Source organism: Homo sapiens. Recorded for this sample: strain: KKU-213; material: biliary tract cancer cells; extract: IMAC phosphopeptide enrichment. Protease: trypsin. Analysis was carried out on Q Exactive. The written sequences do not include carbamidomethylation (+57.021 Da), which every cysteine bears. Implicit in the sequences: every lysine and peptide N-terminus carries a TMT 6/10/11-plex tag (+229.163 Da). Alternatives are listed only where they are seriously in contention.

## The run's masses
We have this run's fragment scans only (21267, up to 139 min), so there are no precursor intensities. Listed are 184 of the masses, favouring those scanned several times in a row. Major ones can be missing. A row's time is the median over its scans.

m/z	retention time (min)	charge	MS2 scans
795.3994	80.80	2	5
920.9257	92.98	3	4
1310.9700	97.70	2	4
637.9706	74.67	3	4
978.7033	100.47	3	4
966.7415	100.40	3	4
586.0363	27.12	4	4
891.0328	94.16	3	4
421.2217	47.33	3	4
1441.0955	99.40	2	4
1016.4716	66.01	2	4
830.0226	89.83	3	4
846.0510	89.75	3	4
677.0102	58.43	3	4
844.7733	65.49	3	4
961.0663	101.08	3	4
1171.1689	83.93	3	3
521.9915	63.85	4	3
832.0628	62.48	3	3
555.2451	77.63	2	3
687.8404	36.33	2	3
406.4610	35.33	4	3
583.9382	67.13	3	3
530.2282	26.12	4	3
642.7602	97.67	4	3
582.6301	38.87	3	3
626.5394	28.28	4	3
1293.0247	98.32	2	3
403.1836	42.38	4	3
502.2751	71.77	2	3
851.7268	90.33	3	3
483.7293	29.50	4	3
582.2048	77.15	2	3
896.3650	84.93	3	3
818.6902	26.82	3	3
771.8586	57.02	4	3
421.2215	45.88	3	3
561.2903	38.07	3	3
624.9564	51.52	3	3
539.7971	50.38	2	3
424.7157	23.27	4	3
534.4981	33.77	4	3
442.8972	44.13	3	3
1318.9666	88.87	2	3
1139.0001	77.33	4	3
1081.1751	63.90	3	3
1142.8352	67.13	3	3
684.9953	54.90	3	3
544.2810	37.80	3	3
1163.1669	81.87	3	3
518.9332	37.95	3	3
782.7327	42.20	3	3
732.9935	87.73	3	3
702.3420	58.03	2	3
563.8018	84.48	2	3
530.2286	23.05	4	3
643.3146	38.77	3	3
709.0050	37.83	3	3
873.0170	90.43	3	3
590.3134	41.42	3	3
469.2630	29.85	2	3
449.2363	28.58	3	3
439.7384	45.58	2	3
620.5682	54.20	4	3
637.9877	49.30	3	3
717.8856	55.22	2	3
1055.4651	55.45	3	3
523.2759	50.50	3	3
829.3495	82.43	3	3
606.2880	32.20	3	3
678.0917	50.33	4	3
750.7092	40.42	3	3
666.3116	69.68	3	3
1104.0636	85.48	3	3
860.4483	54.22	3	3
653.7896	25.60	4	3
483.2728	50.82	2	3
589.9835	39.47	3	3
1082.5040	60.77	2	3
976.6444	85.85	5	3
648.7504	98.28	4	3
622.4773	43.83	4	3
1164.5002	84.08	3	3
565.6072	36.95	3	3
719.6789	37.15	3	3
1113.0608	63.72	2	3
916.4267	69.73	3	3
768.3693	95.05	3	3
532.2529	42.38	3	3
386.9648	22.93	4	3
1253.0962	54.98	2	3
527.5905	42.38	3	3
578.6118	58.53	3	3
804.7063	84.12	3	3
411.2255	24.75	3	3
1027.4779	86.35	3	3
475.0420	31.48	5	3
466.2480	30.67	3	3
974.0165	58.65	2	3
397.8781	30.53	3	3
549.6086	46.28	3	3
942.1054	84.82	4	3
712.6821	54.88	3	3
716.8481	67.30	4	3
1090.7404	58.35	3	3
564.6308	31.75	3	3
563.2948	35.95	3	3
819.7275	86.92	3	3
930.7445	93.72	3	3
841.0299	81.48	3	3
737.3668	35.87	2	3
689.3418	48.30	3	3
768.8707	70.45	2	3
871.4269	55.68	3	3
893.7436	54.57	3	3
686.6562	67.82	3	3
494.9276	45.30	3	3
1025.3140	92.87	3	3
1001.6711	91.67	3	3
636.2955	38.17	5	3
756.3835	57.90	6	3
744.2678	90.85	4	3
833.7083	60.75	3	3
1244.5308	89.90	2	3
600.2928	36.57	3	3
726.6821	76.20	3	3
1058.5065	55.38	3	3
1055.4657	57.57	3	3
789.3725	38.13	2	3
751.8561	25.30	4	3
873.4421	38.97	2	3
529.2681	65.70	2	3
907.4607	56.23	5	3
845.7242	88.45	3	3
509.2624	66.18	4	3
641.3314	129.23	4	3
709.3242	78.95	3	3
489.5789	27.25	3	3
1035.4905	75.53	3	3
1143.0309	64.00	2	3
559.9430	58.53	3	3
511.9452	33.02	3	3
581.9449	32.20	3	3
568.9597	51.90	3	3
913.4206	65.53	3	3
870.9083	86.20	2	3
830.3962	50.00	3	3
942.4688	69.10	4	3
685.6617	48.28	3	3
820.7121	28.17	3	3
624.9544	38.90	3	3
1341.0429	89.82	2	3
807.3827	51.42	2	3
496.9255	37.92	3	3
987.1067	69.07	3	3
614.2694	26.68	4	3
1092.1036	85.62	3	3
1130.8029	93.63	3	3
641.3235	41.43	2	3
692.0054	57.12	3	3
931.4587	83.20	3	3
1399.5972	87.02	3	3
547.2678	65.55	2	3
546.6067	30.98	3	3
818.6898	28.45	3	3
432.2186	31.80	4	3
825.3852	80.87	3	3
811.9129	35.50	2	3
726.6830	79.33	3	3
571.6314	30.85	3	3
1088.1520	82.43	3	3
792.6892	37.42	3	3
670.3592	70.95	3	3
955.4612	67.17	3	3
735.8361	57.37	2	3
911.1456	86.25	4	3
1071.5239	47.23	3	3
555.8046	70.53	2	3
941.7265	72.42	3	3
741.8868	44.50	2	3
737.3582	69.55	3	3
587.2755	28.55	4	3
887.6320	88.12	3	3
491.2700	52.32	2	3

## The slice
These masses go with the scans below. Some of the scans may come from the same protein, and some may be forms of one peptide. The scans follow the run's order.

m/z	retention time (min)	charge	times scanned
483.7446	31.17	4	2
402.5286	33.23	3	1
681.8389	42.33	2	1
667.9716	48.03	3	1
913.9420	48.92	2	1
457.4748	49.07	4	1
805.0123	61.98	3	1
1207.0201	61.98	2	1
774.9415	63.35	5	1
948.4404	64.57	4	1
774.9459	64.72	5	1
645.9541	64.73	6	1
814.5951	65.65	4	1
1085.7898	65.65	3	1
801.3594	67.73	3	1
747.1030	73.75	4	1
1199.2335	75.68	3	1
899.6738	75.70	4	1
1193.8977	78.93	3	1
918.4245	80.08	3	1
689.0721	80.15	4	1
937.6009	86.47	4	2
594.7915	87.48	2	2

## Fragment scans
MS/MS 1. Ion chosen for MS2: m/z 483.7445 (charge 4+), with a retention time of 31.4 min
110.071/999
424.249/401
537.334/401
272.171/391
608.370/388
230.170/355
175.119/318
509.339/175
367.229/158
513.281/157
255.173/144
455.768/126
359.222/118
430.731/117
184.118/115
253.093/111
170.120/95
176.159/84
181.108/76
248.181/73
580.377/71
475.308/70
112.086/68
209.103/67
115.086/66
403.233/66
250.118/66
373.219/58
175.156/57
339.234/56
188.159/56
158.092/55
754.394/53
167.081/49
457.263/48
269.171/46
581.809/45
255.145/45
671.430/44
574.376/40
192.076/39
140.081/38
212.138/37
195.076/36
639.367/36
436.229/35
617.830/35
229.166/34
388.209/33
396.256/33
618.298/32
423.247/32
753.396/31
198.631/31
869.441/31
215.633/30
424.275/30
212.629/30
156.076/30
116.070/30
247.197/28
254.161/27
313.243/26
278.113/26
Ranked matches:
1. HGLAHDEM(+15.99)KS(+79.97)PR [99%]
Fragment ions:
- immonium H, 110.071
- immonium R-NH3, 112.086
- y1-NH3, 158.092
- y1, 175.119
- AH-CO internal, 181.108
- b1^2, 184.118
- AH internal, 209.103
- b2^2, 212.629
- tag ion, 230.170
- HD internal, 253.093
- y2-H2O, 254.161
- y2-NH3, 255.145
- b3^2, 269.171
- y2, 272.171
- a1, 339.234
- b1, 367.229
- b5^2, 373.219
- a2, 396.256
- y5-H3PO4^2, 423.247
- b2, 424.249
- b6^2, 430.731
- a3, 509.339
- b3, 537.334
- a4, 580.377
- b4, 608.370

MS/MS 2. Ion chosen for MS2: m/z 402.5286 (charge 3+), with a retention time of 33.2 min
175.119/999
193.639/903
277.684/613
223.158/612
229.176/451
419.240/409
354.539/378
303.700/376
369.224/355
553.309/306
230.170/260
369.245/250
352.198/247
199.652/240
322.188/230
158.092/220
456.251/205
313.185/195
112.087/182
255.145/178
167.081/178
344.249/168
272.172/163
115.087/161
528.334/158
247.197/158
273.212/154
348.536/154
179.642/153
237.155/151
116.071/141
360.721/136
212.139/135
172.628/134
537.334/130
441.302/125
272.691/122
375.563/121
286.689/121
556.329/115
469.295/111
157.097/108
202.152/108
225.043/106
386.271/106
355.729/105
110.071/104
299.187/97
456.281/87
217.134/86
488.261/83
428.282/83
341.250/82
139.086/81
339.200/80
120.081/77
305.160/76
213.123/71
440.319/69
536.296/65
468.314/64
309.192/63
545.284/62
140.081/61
Ranked matches:
1. RSM(+15.99)S(+79.97)PFR [95%]
Fragment ions:
- immonium R-NH3, 112.087
- immonium F, 120.081
- y1-NH3, 158.092
- y1, 175.119
- b1^2, 193.639
- tag ion, 230.170
- b2^2, 237.155
- y2-NH3, 305.160
- y2, 322.188
- b1, 386.271
- y3, 419.240
- b2-NH3, 456.281
- y4-H3PO4, 488.261

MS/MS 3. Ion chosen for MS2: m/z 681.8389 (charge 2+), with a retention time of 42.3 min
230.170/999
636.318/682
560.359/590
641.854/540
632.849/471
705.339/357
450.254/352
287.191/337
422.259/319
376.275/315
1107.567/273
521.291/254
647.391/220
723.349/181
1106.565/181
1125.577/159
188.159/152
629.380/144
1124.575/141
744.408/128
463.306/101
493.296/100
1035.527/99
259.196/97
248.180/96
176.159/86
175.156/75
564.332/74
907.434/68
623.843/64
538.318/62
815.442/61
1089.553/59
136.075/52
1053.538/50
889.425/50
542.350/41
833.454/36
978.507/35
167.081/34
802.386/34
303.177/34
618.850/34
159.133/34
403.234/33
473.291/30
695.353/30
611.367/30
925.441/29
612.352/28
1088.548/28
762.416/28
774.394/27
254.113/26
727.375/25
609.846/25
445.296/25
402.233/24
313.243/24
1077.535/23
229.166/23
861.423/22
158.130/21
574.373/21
Ranked matches:
1. GYADS(+79.97)PSK [99%]
Fragment ions:
- immonium Y, 136.075
- tag ion, 230.170
- a1, 259.196
- b1, 287.191
- y1, 376.275
- a2, 422.259
- y2-H2O, 445.296
- b2, 450.254
- y2, 463.306
- a3, 493.296
- b3, 521.291
- y3-H2O, 542.350
- y3, 560.359
- y4-H3PO4, 629.380
- parent-H3PO4^2, 632.849
- b4, 636.318
- b5-H3PO4, 705.339
- y5-H3PO4, 744.408
- b6-H3PO4, 802.386
- y6-H3PO4, 815.442
- b7-H3PO4, 889.425
- y7-H3PO4, 978.507

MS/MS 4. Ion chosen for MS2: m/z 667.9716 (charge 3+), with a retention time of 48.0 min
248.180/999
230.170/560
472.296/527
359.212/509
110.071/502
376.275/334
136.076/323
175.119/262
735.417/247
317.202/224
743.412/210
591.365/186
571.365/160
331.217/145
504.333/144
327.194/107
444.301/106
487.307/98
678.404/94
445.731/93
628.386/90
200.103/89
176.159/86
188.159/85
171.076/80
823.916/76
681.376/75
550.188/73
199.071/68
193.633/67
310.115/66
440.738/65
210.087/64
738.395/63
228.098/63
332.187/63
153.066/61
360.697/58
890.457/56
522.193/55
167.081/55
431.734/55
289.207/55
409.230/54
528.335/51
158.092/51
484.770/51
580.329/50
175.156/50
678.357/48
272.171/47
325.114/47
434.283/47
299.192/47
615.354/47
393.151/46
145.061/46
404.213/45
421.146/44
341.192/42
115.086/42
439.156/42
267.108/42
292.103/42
Ranked matches:
1. SPPS(+79.97)TGS(+79.97)TYGSSQK [30%]
2. SPPS(+79.97)TGST(+79.97)YGSSQK [30%]
3. SPPST(+79.97)GST(+79.97)YGSSQK [10%]
4. SPPS(+79.97)TGSTY(+79.97)GSSQK [10%]
Too few site-determining ions to place the modification firmly.
Fragment ions (first sequence):
- immonium Y, 136.076
- tag ion, 230.170
- a1, 289.207
- b1, 317.202
- y1, 376.275
- y6-H2O^2, 440.738
- y2-NH3, 487.307
- y2, 504.333
- b4-H3PO4, 580.329
- y3, 591.365
- b5-H3PO4, 681.376
- y5, 735.417
- b6-H3PO4, 738.395

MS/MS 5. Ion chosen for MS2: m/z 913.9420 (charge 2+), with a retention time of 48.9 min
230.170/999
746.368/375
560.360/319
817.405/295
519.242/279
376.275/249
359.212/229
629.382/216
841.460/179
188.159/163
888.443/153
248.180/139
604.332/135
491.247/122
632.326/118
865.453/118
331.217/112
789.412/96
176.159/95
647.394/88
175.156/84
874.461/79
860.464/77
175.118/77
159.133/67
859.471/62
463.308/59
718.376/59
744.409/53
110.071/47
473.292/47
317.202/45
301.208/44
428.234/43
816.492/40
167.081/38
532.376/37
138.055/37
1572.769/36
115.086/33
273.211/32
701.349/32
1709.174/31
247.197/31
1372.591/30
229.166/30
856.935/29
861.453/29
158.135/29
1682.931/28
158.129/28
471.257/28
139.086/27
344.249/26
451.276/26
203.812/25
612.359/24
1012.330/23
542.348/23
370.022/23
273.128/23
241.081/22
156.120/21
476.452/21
Ranked matches:
1. ECINAAPDS(+79.97)PSK [99%]
Fragment ions:
- tag ion, 230.170
- a1, 331.217
- b1, 359.212
- y1, 376.275
- y2, 463.308
- a2, 491.247
- b2, 519.242
- y3-H2O, 542.348
- y3, 560.360
- a3, 604.332
- y4-H3PO4, 629.382
- b3, 632.326
- a4, 718.376
- y5-H3PO4, 744.409
- b4, 746.368
- a5, 789.412
- b5, 817.405
- y6-H3PO4, 841.460
- b6, 888.443

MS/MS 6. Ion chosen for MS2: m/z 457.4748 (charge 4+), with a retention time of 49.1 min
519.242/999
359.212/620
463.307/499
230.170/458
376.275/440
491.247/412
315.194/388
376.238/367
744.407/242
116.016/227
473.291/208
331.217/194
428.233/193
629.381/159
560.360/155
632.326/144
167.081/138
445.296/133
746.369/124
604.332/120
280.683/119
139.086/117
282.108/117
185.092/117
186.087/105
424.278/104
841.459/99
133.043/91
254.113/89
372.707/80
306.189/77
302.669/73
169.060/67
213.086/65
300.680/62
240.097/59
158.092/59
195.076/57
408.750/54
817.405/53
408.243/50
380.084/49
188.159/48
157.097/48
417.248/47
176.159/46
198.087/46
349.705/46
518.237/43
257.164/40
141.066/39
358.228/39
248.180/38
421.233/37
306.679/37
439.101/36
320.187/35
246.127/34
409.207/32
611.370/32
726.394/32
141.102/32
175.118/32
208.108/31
The same neutral mass as scan 5, in a different charge state and at about the same time. The peaks in common include scan 5's b1, b2, b3, b4, b5, y1, y2 and y3.
Ranked matches:
1. ECINAAPDS(+79.97)PSK [99%]
Fragment ions:
- immonium C(cam), 133.043
- PS-CO internal, 157.097
- NA-CO internal, 158.092
- PS-H2O internal, 167.081
- PS internal, 185.092
- NA internal, 186.087
- PD internal, 213.086
- tag ion, 230.170
- y3^2, 280.683
- y4-H3PO4^2, 315.194
- a1, 331.217
- b1, 359.212
- y5-H3PO4^2, 372.707
- y1, 376.275
- PDS(+79.97) internal, 380.084
- y6-H3PO4^2, 421.233
- y2-H2O, 445.296
- y2, 463.307
- a2, 491.247
- b2, 519.242
- y3, 560.360
- a3, 604.332
- y4-H3PO4, 629.381
- b3, 632.326
- y5-H3PO4, 744.407
- b4, 746.369
- b5, 817.405
- y6-H3PO4, 841.459

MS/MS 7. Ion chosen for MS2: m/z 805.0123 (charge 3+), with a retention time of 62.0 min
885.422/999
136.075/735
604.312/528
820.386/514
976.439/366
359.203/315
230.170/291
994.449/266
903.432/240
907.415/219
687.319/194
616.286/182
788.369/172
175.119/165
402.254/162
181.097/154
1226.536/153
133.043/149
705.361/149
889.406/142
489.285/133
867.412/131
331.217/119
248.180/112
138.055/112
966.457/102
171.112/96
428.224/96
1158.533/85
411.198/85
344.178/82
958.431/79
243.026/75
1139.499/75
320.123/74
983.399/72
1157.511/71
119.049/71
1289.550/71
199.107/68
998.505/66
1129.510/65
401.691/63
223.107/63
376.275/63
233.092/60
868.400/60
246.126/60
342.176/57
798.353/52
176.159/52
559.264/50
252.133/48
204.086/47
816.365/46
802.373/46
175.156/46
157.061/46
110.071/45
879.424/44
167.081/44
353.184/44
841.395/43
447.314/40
Ranked matches:
1. TASDTDSSYCIPTAGMS(+79.97)PSR [99%]
Fragment ions:
- immonium C(cam), 133.043
- immonium Y, 136.075
- PT-CO internal, 171.112
- y1, 175.119
- PT-H2O internal, 181.097
- PT internal, 199.107
- tag ion, 230.170
- b1, 331.217
- y3-NH3, 342.176
- y3, 359.203
- b2, 402.254
- y4-H3PO4, 428.224
- b3, 489.285
- y5-H3PO4, 559.264
- b4, 604.312
- y6-H3PO4, 616.286
- y7-H3PO4, 687.319
- b5, 705.361
- y8-H3PO4, 788.369
- b6-H2O, 802.373
- b6, 820.386
- a7, 879.424
- y9-H3PO4, 885.422
- b7-H2O, 889.406
- b7, 907.415
- a8, 966.457
- b8-H2O, 976.439
- y9, 983.399
- b8, 994.449
- y10-H3PO4, 998.505
- a9, 1129.510
- b9-H2O, 1139.499
- b9, 1157.511
- y11-H3PO4, 1158.533

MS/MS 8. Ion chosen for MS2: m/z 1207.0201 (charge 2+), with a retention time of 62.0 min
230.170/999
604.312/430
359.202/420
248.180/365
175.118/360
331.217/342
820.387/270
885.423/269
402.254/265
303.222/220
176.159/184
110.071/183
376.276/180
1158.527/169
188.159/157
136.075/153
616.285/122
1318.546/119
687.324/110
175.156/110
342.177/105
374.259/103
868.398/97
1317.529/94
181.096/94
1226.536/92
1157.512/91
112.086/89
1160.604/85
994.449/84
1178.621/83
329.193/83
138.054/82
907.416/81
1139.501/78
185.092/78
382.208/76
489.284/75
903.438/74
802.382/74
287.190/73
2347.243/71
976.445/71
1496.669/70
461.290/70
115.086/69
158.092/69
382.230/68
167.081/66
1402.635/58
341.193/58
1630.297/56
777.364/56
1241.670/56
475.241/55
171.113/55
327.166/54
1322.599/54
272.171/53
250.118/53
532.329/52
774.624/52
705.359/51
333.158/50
The same neutral mass as scan 7, in a different charge state and at about the same time. The peaks in common include scan 7's b4, b5, b6, b7, b8, b9, y1 and y3.
Ranked matches:
1. TASDTDSSYCIPTAGMS(+79.97)PSR [99%]
Fragment ions:
- immonium R-NH3, 112.086
- immonium Y, 136.075
- y1-NH3, 158.092
- PS-H2O internal, 167.081
- y1, 175.118
- PS internal, 185.092
- tag ion, 230.170
- a1, 303.222
- PTAG internal, 327.166
- b1, 331.217
- y3-H2O, 341.193
- y3-NH3, 342.177
- y3, 359.202
- a2, 374.259
- b2, 402.254
- a3, 461.290
- b3, 489.284
- b4, 604.312
- y6-H3PO4, 616.285
- y7-H3PO4, 687.324
- b5, 705.359
- b6-H2O, 802.382
- b6, 820.387
- y9-H3PO4, 885.423
- b7, 907.416
- b8-H2O, 976.445
- b8, 994.449
- b9-H2O, 1139.501
- b9, 1157.512
- y11-H3PO4, 1158.527

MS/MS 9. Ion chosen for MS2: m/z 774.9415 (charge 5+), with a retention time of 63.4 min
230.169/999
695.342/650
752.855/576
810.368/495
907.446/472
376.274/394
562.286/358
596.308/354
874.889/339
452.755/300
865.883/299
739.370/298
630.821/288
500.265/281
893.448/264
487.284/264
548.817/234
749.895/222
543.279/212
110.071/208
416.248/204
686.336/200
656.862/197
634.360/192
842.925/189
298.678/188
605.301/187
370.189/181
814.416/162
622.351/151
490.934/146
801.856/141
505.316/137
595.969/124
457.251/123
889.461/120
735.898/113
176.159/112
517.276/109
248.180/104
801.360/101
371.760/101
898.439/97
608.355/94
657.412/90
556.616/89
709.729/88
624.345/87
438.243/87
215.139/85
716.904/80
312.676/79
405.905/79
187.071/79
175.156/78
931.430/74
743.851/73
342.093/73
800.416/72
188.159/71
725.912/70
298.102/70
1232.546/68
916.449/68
Ranked matches:
1. WAHDKFS(+79.97)GEEGEIEDDES(+79.97)GTENREEK [65%]
2. WAHDKFS(+79.97)GEEGEIEDDESGT(+79.97)ENREEK [20%]
Too few site-determining ions to place the modification firmly.
Fragment ions (first sequence):
- immonium H, 110.071
- GE internal, 187.071
- tag ion, 230.169
- b3^2, 312.676
- b4^2, 370.189
- y1, 376.274
- b1, 416.248
- y5^2, 452.755
- b2, 487.284
- y2, 505.316
- y6^2, 517.276
- b5^2, 548.817
- y8^2, 596.308
- b6^2, 622.351
- b3, 624.345
- y9-H3PO4^2, 630.821
- y3, 634.360
- b7-H3PO4^2, 656.862
- y10-H3PO4^2, 695.342
- b4, 739.370
- b9-H3PO4^2, 749.895
- y11-H3PO4^2, 752.855
- y12-H3PO4^2, 810.368
- b10-H3PO4^2, 814.416
- b11-H3PO4^2, 842.925
- y13-H3PO4^2, 874.889
- b12-H3PO4^2, 907.446
- y14-H3PO4^2, 931.430

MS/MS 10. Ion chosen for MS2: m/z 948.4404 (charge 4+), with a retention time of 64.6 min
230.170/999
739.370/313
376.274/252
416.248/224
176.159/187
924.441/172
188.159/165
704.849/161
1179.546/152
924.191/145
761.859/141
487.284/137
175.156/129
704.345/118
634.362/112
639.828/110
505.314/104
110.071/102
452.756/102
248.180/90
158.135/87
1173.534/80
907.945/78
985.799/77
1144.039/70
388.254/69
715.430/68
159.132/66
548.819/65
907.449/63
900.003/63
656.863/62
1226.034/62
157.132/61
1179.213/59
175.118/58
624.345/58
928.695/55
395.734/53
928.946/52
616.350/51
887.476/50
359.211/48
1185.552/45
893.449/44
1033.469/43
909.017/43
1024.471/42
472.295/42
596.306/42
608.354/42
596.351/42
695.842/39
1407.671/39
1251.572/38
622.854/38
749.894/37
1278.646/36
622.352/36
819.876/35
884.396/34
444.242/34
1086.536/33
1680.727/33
Ranked matches:
1. WAHDKFS(+79.97)GEEGEIEDDESGTENREEK [99%]
Fragment ions:
- immonium H, 110.071
- tag ion, 230.170
- y1, 376.274
- a1, 388.254
- y4^2, 395.734
- b1, 416.248
- y5-NH3^2, 444.242
- y5^2, 452.756
- b2, 487.284
- y2, 505.314
- b5^2, 548.819
- y8^2, 596.306
- a3, 596.351
- y3-H2O, 616.350
- b6^2, 622.352
- b6^2+i, 622.854
- b3, 624.345
- y3, 634.362
- y9^2, 639.828
- b7-H3PO4^2, 656.863
- y10-NH3^2, 695.842
- y10^2, 704.345
- y10^2+i, 704.849
- b4, 739.370
- b9-H3PO4^2, 749.894
- y11^2, 761.859
- y5-NH3, 887.476
- b12-H3PO4^2, 907.449
- b12-H3PO4^2+i, 907.945
- y16-H2O^2, 1024.471
- y16^2, 1033.469
- b18-H3PO4^2, 1251.572
- y9, 1278.646
- y10, 1407.671

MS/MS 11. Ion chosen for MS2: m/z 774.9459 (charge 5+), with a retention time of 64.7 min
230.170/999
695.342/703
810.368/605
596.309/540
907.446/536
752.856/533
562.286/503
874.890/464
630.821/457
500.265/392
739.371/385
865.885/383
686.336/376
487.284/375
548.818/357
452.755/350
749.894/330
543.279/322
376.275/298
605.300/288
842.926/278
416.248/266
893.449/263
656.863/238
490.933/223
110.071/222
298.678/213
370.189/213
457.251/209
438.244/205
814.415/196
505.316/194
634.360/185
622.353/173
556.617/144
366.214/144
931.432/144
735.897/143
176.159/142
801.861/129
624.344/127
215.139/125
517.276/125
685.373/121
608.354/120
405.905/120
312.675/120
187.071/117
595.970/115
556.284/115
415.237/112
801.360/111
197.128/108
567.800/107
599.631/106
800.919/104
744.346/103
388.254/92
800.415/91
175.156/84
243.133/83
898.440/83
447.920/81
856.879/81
Compared with scan 10, this peptide measures about 79.96 Da heavier. Recurring here: that scan's b4, b5^2, b6^2, y1, y2, y3, y5^2 and y8^2.
Ranked matches:
1. WAHDKFS(+79.97)GEEGEIEDDES(+79.97)GTENREEK [80%]
2. WAHDKFS(+79.97)GEEGEIEDDESGT(+79.97)ENREEK [20%]
Too few site-determining ions to place the modification firmly.
Fragment ions (first sequence):
- immonium H, 110.071
- GE internal, 187.071
- EI-CO internal, 215.139
- tag ion, 230.170
- EI internal, 243.133
- b3^2, 312.675
- b5^3, 366.214
- b4^2, 370.189
- y1, 376.275
- a1, 388.254
- b6^3, 415.237
- b1, 416.248
- y5^2, 452.755
- b2, 487.284
- y2, 505.316
- y6^2, 517.276
- b5^2, 548.818
- y7^2, 567.800
- y8^2, 596.309
- b6^2, 622.353
- b3, 624.344
- y9-H3PO4^2, 630.821
- y3, 634.360
- b7-H3PO4^2, 656.863
- b8-H3PO4^2, 685.373
- y10-H3PO4^2, 695.342
- b4, 739.371
- b9-H3PO4^2, 749.894
- y11-H3PO4^2, 752.856
- y12-H3PO4^2, 810.368
- b10-H3PO4^2, 814.415
- b11-H3PO4^2, 842.926
- y13-H3PO4^2, 874.890
- b12-H3PO4^2, 907.446
- y14-H3PO4^2, 931.432

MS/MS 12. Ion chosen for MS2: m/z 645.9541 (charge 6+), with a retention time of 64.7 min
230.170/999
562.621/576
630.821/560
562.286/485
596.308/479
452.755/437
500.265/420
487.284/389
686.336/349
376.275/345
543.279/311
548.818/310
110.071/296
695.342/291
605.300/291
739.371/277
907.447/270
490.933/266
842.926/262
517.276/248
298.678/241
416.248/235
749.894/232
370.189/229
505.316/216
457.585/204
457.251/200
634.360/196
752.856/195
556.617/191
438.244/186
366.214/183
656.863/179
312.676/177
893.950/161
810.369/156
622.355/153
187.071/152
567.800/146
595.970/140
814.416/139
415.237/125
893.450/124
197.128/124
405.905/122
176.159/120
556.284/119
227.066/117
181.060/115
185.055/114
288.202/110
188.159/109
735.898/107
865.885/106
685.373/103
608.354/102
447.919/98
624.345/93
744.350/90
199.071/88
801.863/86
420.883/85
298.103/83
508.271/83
Against scan 10, the neutral mass is about 79.95 Da heavier. The peaks in common include that scan's b4, b5^2, b6^2, y1, y2, y3, y5^2 and y8^2.
Ranked matches:
1. WAHDKFS(+79.97)GEEGEIEDDES(+79.97)GTENREEK [75%]
2. WAHDKFS(+79.97)GEEGEIEDDESGT(+79.97)ENREEK [25%]
Too few site-determining ions to place the modification firmly.
Fragment ions (first sequence):
- immonium H, 110.071
- GE internal, 187.071
- tag ion, 230.170
- b3^2, 312.676
- b5^3, 366.214
- b4^2, 370.189
- y1, 376.275
- b6^3, 415.237
- b1, 416.248
- y5^2, 452.755
- b2, 487.284
- y2, 505.316
- y6-H2O^2, 508.271
- y6^2, 517.276
- b5^2, 548.818
- y7^2, 567.800
- y8^2, 596.308
- b6^2, 622.355
- b3, 624.345
- y9-H3PO4^2, 630.821
- y3, 634.360
- b7-H3PO4^2, 656.863
- b8-H3PO4^2, 685.373
- y10-H3PO4^2, 695.342
- b4, 739.371
- b9-H3PO4^2, 749.894
- y11-H3PO4^2, 752.856
- y12-H3PO4^2, 810.369
- b10-H3PO4^2, 814.416
- b11-H3PO4^2, 842.926
- b12-H3PO4^2, 907.447

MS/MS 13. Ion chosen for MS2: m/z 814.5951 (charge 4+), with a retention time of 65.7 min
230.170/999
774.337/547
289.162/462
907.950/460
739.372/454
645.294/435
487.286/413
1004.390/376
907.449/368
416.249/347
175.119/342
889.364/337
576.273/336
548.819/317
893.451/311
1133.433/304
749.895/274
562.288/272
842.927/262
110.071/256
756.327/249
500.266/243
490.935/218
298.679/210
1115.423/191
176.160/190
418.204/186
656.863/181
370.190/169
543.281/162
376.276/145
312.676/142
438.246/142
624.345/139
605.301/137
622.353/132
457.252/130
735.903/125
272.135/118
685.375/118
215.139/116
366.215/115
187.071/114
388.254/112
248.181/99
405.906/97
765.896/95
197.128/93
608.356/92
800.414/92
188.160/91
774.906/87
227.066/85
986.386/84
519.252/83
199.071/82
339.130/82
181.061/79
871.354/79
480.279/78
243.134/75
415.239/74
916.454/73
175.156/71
Relative to scan 10, the neutral mass is about 535.38 Da lighter. Shared peaks include that scan's b1, b2, b3, b4, b5^2 and b6^2.
Ranked matches:
1. WAHDKFS(+79.97)GEEGEIEDDES(+79.97)GTENR [99%]
Fragment ions:
- immonium H, 110.071
- y1, 175.119
- GE internal, 187.071
- EI-CO internal, 215.139
- tag ion, 230.170
- EI internal, 243.134
- y2-NH3, 272.135
- y2, 289.162
- b3^2, 312.676
- b5^3, 366.215
- b4^2, 370.190
- a1, 388.254
- b6^3, 415.239
- b1, 416.249
- y3, 418.204
- b2, 487.286
- y4, 519.252
- b5^2, 548.819
- y5, 576.273
- b6^2, 622.353
- b3, 624.345
- y6-H3PO4, 645.294
- b7-H3PO4^2, 656.863
- b8-H3PO4^2, 685.375
- b4, 739.372
- b9-H3PO4^2, 749.895
- y7-H3PO4, 774.337
- b11-H3PO4^2, 842.927
- y8-H3PO4, 889.364
- b12-H3PO4^2, 907.449
- b12-H3PO4^2+i, 907.950
- y9-H3PO4, 1004.390
- y10-H3PO4, 1133.433

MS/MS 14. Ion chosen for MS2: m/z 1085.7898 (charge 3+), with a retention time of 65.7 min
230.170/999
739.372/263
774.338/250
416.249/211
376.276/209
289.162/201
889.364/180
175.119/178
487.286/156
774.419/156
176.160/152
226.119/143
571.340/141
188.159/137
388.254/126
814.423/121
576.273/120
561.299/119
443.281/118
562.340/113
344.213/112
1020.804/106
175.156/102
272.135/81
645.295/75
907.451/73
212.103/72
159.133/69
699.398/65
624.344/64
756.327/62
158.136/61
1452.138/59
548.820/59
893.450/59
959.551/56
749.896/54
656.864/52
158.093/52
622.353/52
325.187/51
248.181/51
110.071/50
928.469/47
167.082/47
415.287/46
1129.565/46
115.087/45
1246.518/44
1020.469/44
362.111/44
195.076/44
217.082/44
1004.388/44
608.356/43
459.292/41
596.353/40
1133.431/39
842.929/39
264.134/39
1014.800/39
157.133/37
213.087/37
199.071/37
Same neutral mass as scan 13, at another charge and at about the same time. Shared peaks include scan 13's b2, b3, b4, b5^2, b6^2, y1, y2 and y5.
Ranked matches:
1. WAHDKFS(+79.97)GEEGEIEDDES(+79.97)GTENR [95%]
Fragment ions:
- immonium H, 110.071
- y1-NH3, 158.093
- y1, 175.119
- tag ion, 230.170
- y2-NH3, 272.135
- y2, 289.162
- a1, 388.254
- b1, 416.249
- a2, 459.292
- b2, 487.286
- b5^2, 548.820
- y5, 576.273
- a3, 596.353
- b6^2, 622.353
- b3, 624.344
- y6-H3PO4, 645.295
- b7-H3PO4^2, 656.864
- b4, 739.372
- b9-H3PO4^2, 749.896
- y7-H3PO4, 774.338
- b10-H3PO4^2, 814.423
- b11-H3PO4^2, 842.929
- y8-H3PO4, 889.364
- b12-H3PO4^2, 907.451
- y9-H3PO4, 1004.388
- y10-H3PO4, 1133.431
- y11-H3PO4, 1246.518

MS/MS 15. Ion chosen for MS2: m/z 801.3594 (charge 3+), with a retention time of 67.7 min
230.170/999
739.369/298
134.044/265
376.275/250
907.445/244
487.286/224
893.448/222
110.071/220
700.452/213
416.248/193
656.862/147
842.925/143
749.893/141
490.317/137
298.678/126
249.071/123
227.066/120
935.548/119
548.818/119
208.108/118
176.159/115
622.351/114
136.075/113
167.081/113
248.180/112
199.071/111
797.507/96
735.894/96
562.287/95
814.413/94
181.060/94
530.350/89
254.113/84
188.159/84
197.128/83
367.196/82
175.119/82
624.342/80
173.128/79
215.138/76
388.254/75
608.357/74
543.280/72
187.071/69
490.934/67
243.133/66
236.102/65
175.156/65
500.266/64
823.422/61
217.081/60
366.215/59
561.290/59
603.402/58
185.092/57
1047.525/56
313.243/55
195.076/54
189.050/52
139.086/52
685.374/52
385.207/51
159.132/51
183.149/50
Relative to scan 14, the neutral mass is about 853.29 Da lighter. The peaks in common include that scan's b1, b2, b3, b4, b5^2 and b6^2.
Ranked matches:
1. WAHDKFS(+79.97)GEEGEIEDD [99%]
Fragment ions:
- immonium H, 110.071
- y1, 134.044
- tag ion, 230.170
- y2, 249.071
- a1, 388.254
- b1, 416.248
- b2, 487.286
- b5^2, 548.818
- b6^2, 622.351
- b3, 624.342
- b7-H3PO4^2, 656.862
- b8-H3PO4^2, 685.374
- b4, 739.369
- b9-H3PO4^2, 749.893
- b10-H3PO4^2, 814.413
- b11-H3PO4^2, 842.925
- b12-H3PO4^2, 907.445

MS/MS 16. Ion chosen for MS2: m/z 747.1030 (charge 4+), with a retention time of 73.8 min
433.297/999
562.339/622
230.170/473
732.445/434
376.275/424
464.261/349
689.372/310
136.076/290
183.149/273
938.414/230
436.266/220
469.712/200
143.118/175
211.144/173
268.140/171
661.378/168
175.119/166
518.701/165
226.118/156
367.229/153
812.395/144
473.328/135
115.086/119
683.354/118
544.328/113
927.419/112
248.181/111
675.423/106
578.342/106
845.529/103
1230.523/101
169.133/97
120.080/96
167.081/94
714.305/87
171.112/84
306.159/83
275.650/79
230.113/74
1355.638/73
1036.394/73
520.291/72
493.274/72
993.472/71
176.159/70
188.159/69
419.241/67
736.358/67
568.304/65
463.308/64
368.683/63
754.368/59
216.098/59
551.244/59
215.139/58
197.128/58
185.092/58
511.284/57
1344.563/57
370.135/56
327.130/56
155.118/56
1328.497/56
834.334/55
Ranked matches:
1. HGS(+79.97)GADSDYENTQSGDPLLGLEGK [70%]
2. HGSGADS(+79.97)DYENTQSGDPLLGLEGK [30%]
Too few site-determining ions to place the modification firmly.
Fragment ions (first sequence):
- immonium Y, 136.076
- LG-CO internal, 143.118
- LG internal, 171.112
- PL-CO internal, 183.149
- PL internal, 211.144
- NT internal, 216.098
- TQ internal, 230.113
- tag ion, 230.170
- b4-H3PO4^2, 275.650
- b1, 367.229
- b6-H3PO4^2, 368.683
- y1, 376.275
- y2, 433.297
- b8-H3PO4^2, 469.712
- b3-H3PO4, 493.274
- b8^2, 518.701
- y3-H2O, 544.328
- b9-H3PO4^2, 551.244
- y3, 562.339
- y4, 675.423
- y5, 732.445
- b6-H3PO4, 736.358
- b6, 834.334
- y6, 845.529
- b8-H3PO4, 938.414
- b8, 1036.394
- b10-H3PO4, 1230.523
- b10, 1328.497
- b11-H3PO4, 1344.563

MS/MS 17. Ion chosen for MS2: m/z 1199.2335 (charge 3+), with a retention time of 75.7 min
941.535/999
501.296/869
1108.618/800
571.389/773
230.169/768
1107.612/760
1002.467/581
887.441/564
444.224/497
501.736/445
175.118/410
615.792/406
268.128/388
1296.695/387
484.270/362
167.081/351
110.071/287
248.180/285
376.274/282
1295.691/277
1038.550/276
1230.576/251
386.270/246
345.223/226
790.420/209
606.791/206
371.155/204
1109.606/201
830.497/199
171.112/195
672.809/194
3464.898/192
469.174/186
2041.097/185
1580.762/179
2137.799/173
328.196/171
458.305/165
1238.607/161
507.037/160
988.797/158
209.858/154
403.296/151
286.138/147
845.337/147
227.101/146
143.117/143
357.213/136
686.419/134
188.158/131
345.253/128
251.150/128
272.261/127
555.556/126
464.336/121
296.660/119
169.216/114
Ranked matches:
1. RDPSSNDINGGM(+15.99)EPTPSTVSTPS(+79.97)PSADLLGLR at M+2 [85%]
Fragment ions:
- y1, 175.118
- tag ion, 230.169
- b2^2, 251.150
- TPS-H2O internal, 268.128
- TPS internal, 286.138
- y3-NH3, 328.196
- y3, 345.223
- PSAD internal, 371.155
- b1, 386.270
- y4, 458.305
- b2-NH3, 484.270
- b2, 501.296
- y5, 571.389
- y6, 686.419
- y9, 941.535
- y11-H3PO4, 1107.612
- y11-H3PO4+i, 1108.618
- y13-H3PO4, 1295.691
- y13-H3PO4+i, 1296.695

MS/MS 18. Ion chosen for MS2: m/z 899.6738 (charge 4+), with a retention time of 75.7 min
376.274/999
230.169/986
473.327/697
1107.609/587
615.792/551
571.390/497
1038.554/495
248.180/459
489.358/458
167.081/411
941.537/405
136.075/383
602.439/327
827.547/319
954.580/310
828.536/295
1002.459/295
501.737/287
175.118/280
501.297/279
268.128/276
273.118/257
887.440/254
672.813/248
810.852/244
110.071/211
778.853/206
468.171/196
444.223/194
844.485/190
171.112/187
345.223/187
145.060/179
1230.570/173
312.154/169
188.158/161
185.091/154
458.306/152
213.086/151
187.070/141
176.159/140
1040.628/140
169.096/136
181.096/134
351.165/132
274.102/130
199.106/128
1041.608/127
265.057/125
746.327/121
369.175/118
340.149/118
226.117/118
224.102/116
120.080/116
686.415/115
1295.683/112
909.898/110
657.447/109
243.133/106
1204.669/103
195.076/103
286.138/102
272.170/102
Ranked matches:
1. RDPSSNDINGGM(+15.99)EPTPSTVSTPS(+79.97)PSADLLGLR at M+2 [85%]
Fragment ions:
- y1, 175.118
- tag ion, 230.169
- y3, 345.223
- y4, 458.306
- b2, 501.297
- y5, 571.390
- y6, 686.415
- y8, 844.485
- y9, 941.537
- y11-H3PO4, 1107.609
- y13-H3PO4, 1295.683

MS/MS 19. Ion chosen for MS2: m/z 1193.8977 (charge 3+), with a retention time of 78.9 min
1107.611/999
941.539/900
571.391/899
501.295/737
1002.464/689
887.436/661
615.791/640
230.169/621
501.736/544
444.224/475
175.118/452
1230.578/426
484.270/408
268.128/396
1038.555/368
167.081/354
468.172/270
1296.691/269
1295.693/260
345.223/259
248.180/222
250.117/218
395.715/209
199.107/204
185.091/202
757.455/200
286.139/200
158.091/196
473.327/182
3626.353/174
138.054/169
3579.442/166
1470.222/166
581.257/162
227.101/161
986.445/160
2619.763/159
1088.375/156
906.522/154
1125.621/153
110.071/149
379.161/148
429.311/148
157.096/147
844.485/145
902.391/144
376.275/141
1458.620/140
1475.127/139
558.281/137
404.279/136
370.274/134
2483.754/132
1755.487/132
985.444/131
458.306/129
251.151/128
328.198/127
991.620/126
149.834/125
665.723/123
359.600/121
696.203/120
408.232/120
Ranked matches:
1. RDPSSNDINGGMEPTPSTVSTPS(+79.97)PSADLLGLR at M+2 [40%]
2. RDPSSNDINGGMEPTPSTVST(+79.97)PSPSADLLGLR at M+2 [30%]
3. RDPSSNDINGGMEPTPSTVS(+79.97)TPSPSADLLGLR at M+2 [10%]
Too few site-determining ions to place the modification firmly.
Fragment ions (first sequence):
- y1-NH3, 158.091
- y1, 175.118
- tag ion, 230.169
- b2^2, 251.151
- TPS-H2O internal, 268.128
- TPS internal, 286.139
- y3-NH3, 328.198
- y3, 345.223
- y4, 458.306
- b2-NH3, 484.270
- b2, 501.295
- y5, 571.391
- y7, 757.455
- y8, 844.485
- y9, 941.539
- y11-H3PO4, 1107.611
- y13-H3PO4, 1295.693
- y13-H3PO4+i, 1296.691

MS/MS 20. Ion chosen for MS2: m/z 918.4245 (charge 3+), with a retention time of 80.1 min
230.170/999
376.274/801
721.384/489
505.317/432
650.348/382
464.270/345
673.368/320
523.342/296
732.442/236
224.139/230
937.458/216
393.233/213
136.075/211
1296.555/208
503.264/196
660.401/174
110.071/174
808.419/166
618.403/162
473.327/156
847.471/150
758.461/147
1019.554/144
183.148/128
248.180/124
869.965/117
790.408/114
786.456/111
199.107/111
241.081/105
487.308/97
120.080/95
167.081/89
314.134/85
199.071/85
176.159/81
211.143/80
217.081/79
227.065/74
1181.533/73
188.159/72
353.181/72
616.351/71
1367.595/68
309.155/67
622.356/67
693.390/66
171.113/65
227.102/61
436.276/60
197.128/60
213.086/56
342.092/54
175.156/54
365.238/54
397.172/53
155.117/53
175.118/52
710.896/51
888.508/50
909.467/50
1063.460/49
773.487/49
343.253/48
Ranked matches:
1. YAWASEEDDASS(+79.97)LTADNLEK [55%]
2. YAWASEEDDAS(+79.97)SLTADNLEK [45%]
Too few site-determining ions to place the modification firmly.
Fragment ions (first sequence):
- immonium Y, 136.075
- SE-H2O internal, 199.071
- SE internal, 217.081
- tag ion, 230.170
- a1, 365.238
- y1, 376.274
- b1, 393.233
- a2, 436.276
- b2, 464.270
- y2-H2O, 487.308
- y2, 505.317
- y3, 618.403
- a3, 622.356
- b3, 650.348
- a4, 693.390
- b4, 721.384
- y4, 732.442
- b5-H2O, 790.408
- b5, 808.419
- y5, 847.471
- a6, 909.467
- b6, 937.458
- y7, 1019.554
- b8, 1181.533
- b9, 1296.555
- b10, 1367.595

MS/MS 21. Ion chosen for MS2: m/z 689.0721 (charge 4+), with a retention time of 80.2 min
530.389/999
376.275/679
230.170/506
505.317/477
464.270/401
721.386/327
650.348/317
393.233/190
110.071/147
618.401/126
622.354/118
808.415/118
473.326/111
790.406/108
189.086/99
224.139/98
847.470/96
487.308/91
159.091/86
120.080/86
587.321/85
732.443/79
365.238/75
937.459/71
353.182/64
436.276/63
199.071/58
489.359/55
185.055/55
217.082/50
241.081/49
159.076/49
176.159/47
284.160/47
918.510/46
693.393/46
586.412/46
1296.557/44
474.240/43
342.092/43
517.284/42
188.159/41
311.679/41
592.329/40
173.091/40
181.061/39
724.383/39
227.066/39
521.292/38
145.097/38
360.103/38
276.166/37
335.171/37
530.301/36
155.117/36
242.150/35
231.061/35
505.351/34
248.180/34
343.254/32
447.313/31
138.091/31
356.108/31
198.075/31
Ranked matches:
1. YAWASEEDDASS(+79.97)LTADNLEK [40%]
2. YAWASEEDDAS(+79.97)SLTADNLEK [35%]
3. YAWASEEDDASSLT(+79.97)ADNLEK [20%]
Too few site-determining ions to place the modification firmly.
Fragment ions (first sequence):
- TA-CO internal, 145.097
- AS internal, 159.076
- immonium W, 159.091
- TA internal, 173.091
- SE-CO internal, 189.086
- SE-H2O internal, 199.071
- SE internal, 217.082
- tag ion, 230.170
- DD internal, 231.061
- EDD-H2O internal, 342.092
- EDD internal, 360.103
- a1, 365.238
- y1, 376.275
- b1, 393.233
- a2, 436.276
- b2, 464.270
- y2-H2O, 487.308
- y2, 505.317
- y3, 618.401
- a3, 622.354
- b3, 650.348
- a4, 693.393
- b4, 721.386
- y4, 732.443
- b5-H2O, 790.406
- b5, 808.415
- y5, 847.470
- y6, 918.510
- b6, 937.459
- b9, 1296.557

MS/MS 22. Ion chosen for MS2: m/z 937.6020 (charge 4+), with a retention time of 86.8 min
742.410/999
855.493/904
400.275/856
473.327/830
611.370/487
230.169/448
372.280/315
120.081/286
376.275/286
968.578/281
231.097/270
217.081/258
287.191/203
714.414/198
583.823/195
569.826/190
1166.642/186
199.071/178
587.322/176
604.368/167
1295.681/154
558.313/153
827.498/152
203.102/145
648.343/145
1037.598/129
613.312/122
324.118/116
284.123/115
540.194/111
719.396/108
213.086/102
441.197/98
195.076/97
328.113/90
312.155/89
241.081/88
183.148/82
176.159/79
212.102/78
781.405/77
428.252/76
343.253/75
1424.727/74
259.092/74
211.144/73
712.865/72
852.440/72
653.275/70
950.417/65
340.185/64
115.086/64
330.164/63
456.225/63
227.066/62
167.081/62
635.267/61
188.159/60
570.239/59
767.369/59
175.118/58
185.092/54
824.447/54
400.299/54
Ranked matches: no confident match

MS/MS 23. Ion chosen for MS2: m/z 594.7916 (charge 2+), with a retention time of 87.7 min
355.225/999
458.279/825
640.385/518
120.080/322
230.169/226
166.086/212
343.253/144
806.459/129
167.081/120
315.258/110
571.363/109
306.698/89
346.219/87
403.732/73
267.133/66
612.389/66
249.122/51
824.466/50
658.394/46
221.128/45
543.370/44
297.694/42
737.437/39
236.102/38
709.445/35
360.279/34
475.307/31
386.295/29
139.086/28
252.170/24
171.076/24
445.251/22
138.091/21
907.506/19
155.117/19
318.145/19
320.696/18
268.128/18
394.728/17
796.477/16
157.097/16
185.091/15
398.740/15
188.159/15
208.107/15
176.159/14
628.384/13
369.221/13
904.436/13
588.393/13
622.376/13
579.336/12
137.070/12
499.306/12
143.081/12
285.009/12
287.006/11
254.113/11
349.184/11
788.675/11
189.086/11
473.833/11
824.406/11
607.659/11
Ranked matches:
1. IDIS(+79.97)PSTF [95%]
Fragment ions:
- immonium F, 120.080
- PS-CO internal, 157.097
- y1, 166.086
- PS-H2O internal, 167.081
- ST-H2O internal, 171.076
- PS internal, 185.091
- ST internal, 189.086
- tag ion, 230.169
- y2-H2O, 249.122
- y2, 267.133
- a1, 315.258
- b1, 343.253
- b2, 458.279
- a3, 543.370
- b3, 571.363
- b4-H3PO4, 640.385
- b5-H3PO4, 737.437
- b6-H3PO4, 824.466
- b6-H2O, 904.436

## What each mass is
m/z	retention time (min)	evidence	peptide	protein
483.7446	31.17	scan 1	HGLAHDEM(+15.99)KS(+79.97)PR	THRAP3
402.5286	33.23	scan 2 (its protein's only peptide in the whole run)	RSM(+15.99)S(+79.97)PFR	PKMYT1 (rests on one peptide)
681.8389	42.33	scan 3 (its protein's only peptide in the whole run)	GYADS(+79.97)PSK	CAP1 (rests on one peptide)
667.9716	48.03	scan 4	SPPS(+79.97)TGS(+79.97)TYGSSQK (only a guess)	THRAP3, if the peptide is right
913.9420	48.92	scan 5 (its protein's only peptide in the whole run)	ECINAAPDS(+79.97)PSK	BRAP (rests on one peptide)
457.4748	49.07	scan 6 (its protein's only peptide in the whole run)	ECINAAPDS(+79.97)PSK	BRAP (rests on one peptide)
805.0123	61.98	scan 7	TASDTDSSYCIPTAGMS(+79.97)PSR	GAB1
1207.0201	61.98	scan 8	TASDTDSSYCIPTAGMS(+79.97)PSR	GAB1
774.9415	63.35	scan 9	WAHDKFS(+79.97)GEEGEIEDDES(+79.97)GTENREEK (site uncertain)	THRAP3
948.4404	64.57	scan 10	WAHDKFS(+79.97)GEEGEIEDDESGTENREEK	THRAP3
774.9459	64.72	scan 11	WAHDKFS(+79.97)GEEGEIEDDES(+79.97)GTENREEK (site uncertain)	THRAP3
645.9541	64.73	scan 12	WAHDKFS(+79.97)GEEGEIEDDES(+79.97)GTENREEK (site uncertain)	THRAP3
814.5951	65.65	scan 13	WAHDKFS(+79.97)GEEGEIEDDES(+79.97)GTENR	THRAP3
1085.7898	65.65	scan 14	WAHDKFS(+79.97)GEEGEIEDDES(+79.97)GTENR	THRAP3
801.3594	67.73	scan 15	WAHDKFS(+79.97)GEEGEIEDD	THRAP3
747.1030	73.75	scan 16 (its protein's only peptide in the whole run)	HGS(+79.97)GADSDYENTQSGDPLLGLEGK (site uncertain)	GIT1 (rests on one peptide)
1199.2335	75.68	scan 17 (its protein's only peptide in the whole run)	RDPSSNDINGGM(+15.99)EPTPSTVSTPS(+79.97)PSADLLGLR at M+2	AP2A1 (rests on one peptide)
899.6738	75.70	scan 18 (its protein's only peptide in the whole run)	RDPSSNDINGGM(+15.99)EPTPSTVSTPS(+79.97)PSADLLGLR at M+2	AP2A1 (rests on one peptide)
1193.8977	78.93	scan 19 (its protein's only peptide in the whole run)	RDPSSNDINGGMEPTPSTVSTPS(+79.97)PSADLLGLR at M+2 (only a guess)	AP2A1, if the peptide is right (rests on one peptide)
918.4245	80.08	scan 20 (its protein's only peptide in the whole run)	YAWASEEDDASS(+79.97)LTADNLEK (site uncertain)	CEP131 (rests on one peptide)
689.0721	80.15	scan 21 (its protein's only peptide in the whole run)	YAWASEEDDASS(+79.97)LTADNLEK (site uncertain)	CEP131 (rests on one peptide)
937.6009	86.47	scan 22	not assigned	-
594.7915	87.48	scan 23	IDIS(+79.97)PSTF	THRAP3

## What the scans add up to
- Scans 1, 9, 10, 11, 12, 13, 14, 15 and 23: 5 peptides of Thyroid hormone receptor-associated protein 3 (THRAP3, Q9Y2W1). These scans cover residues 679-686, 689-700 and 922-947 of its 955 residues. Scan 4 may belong here too.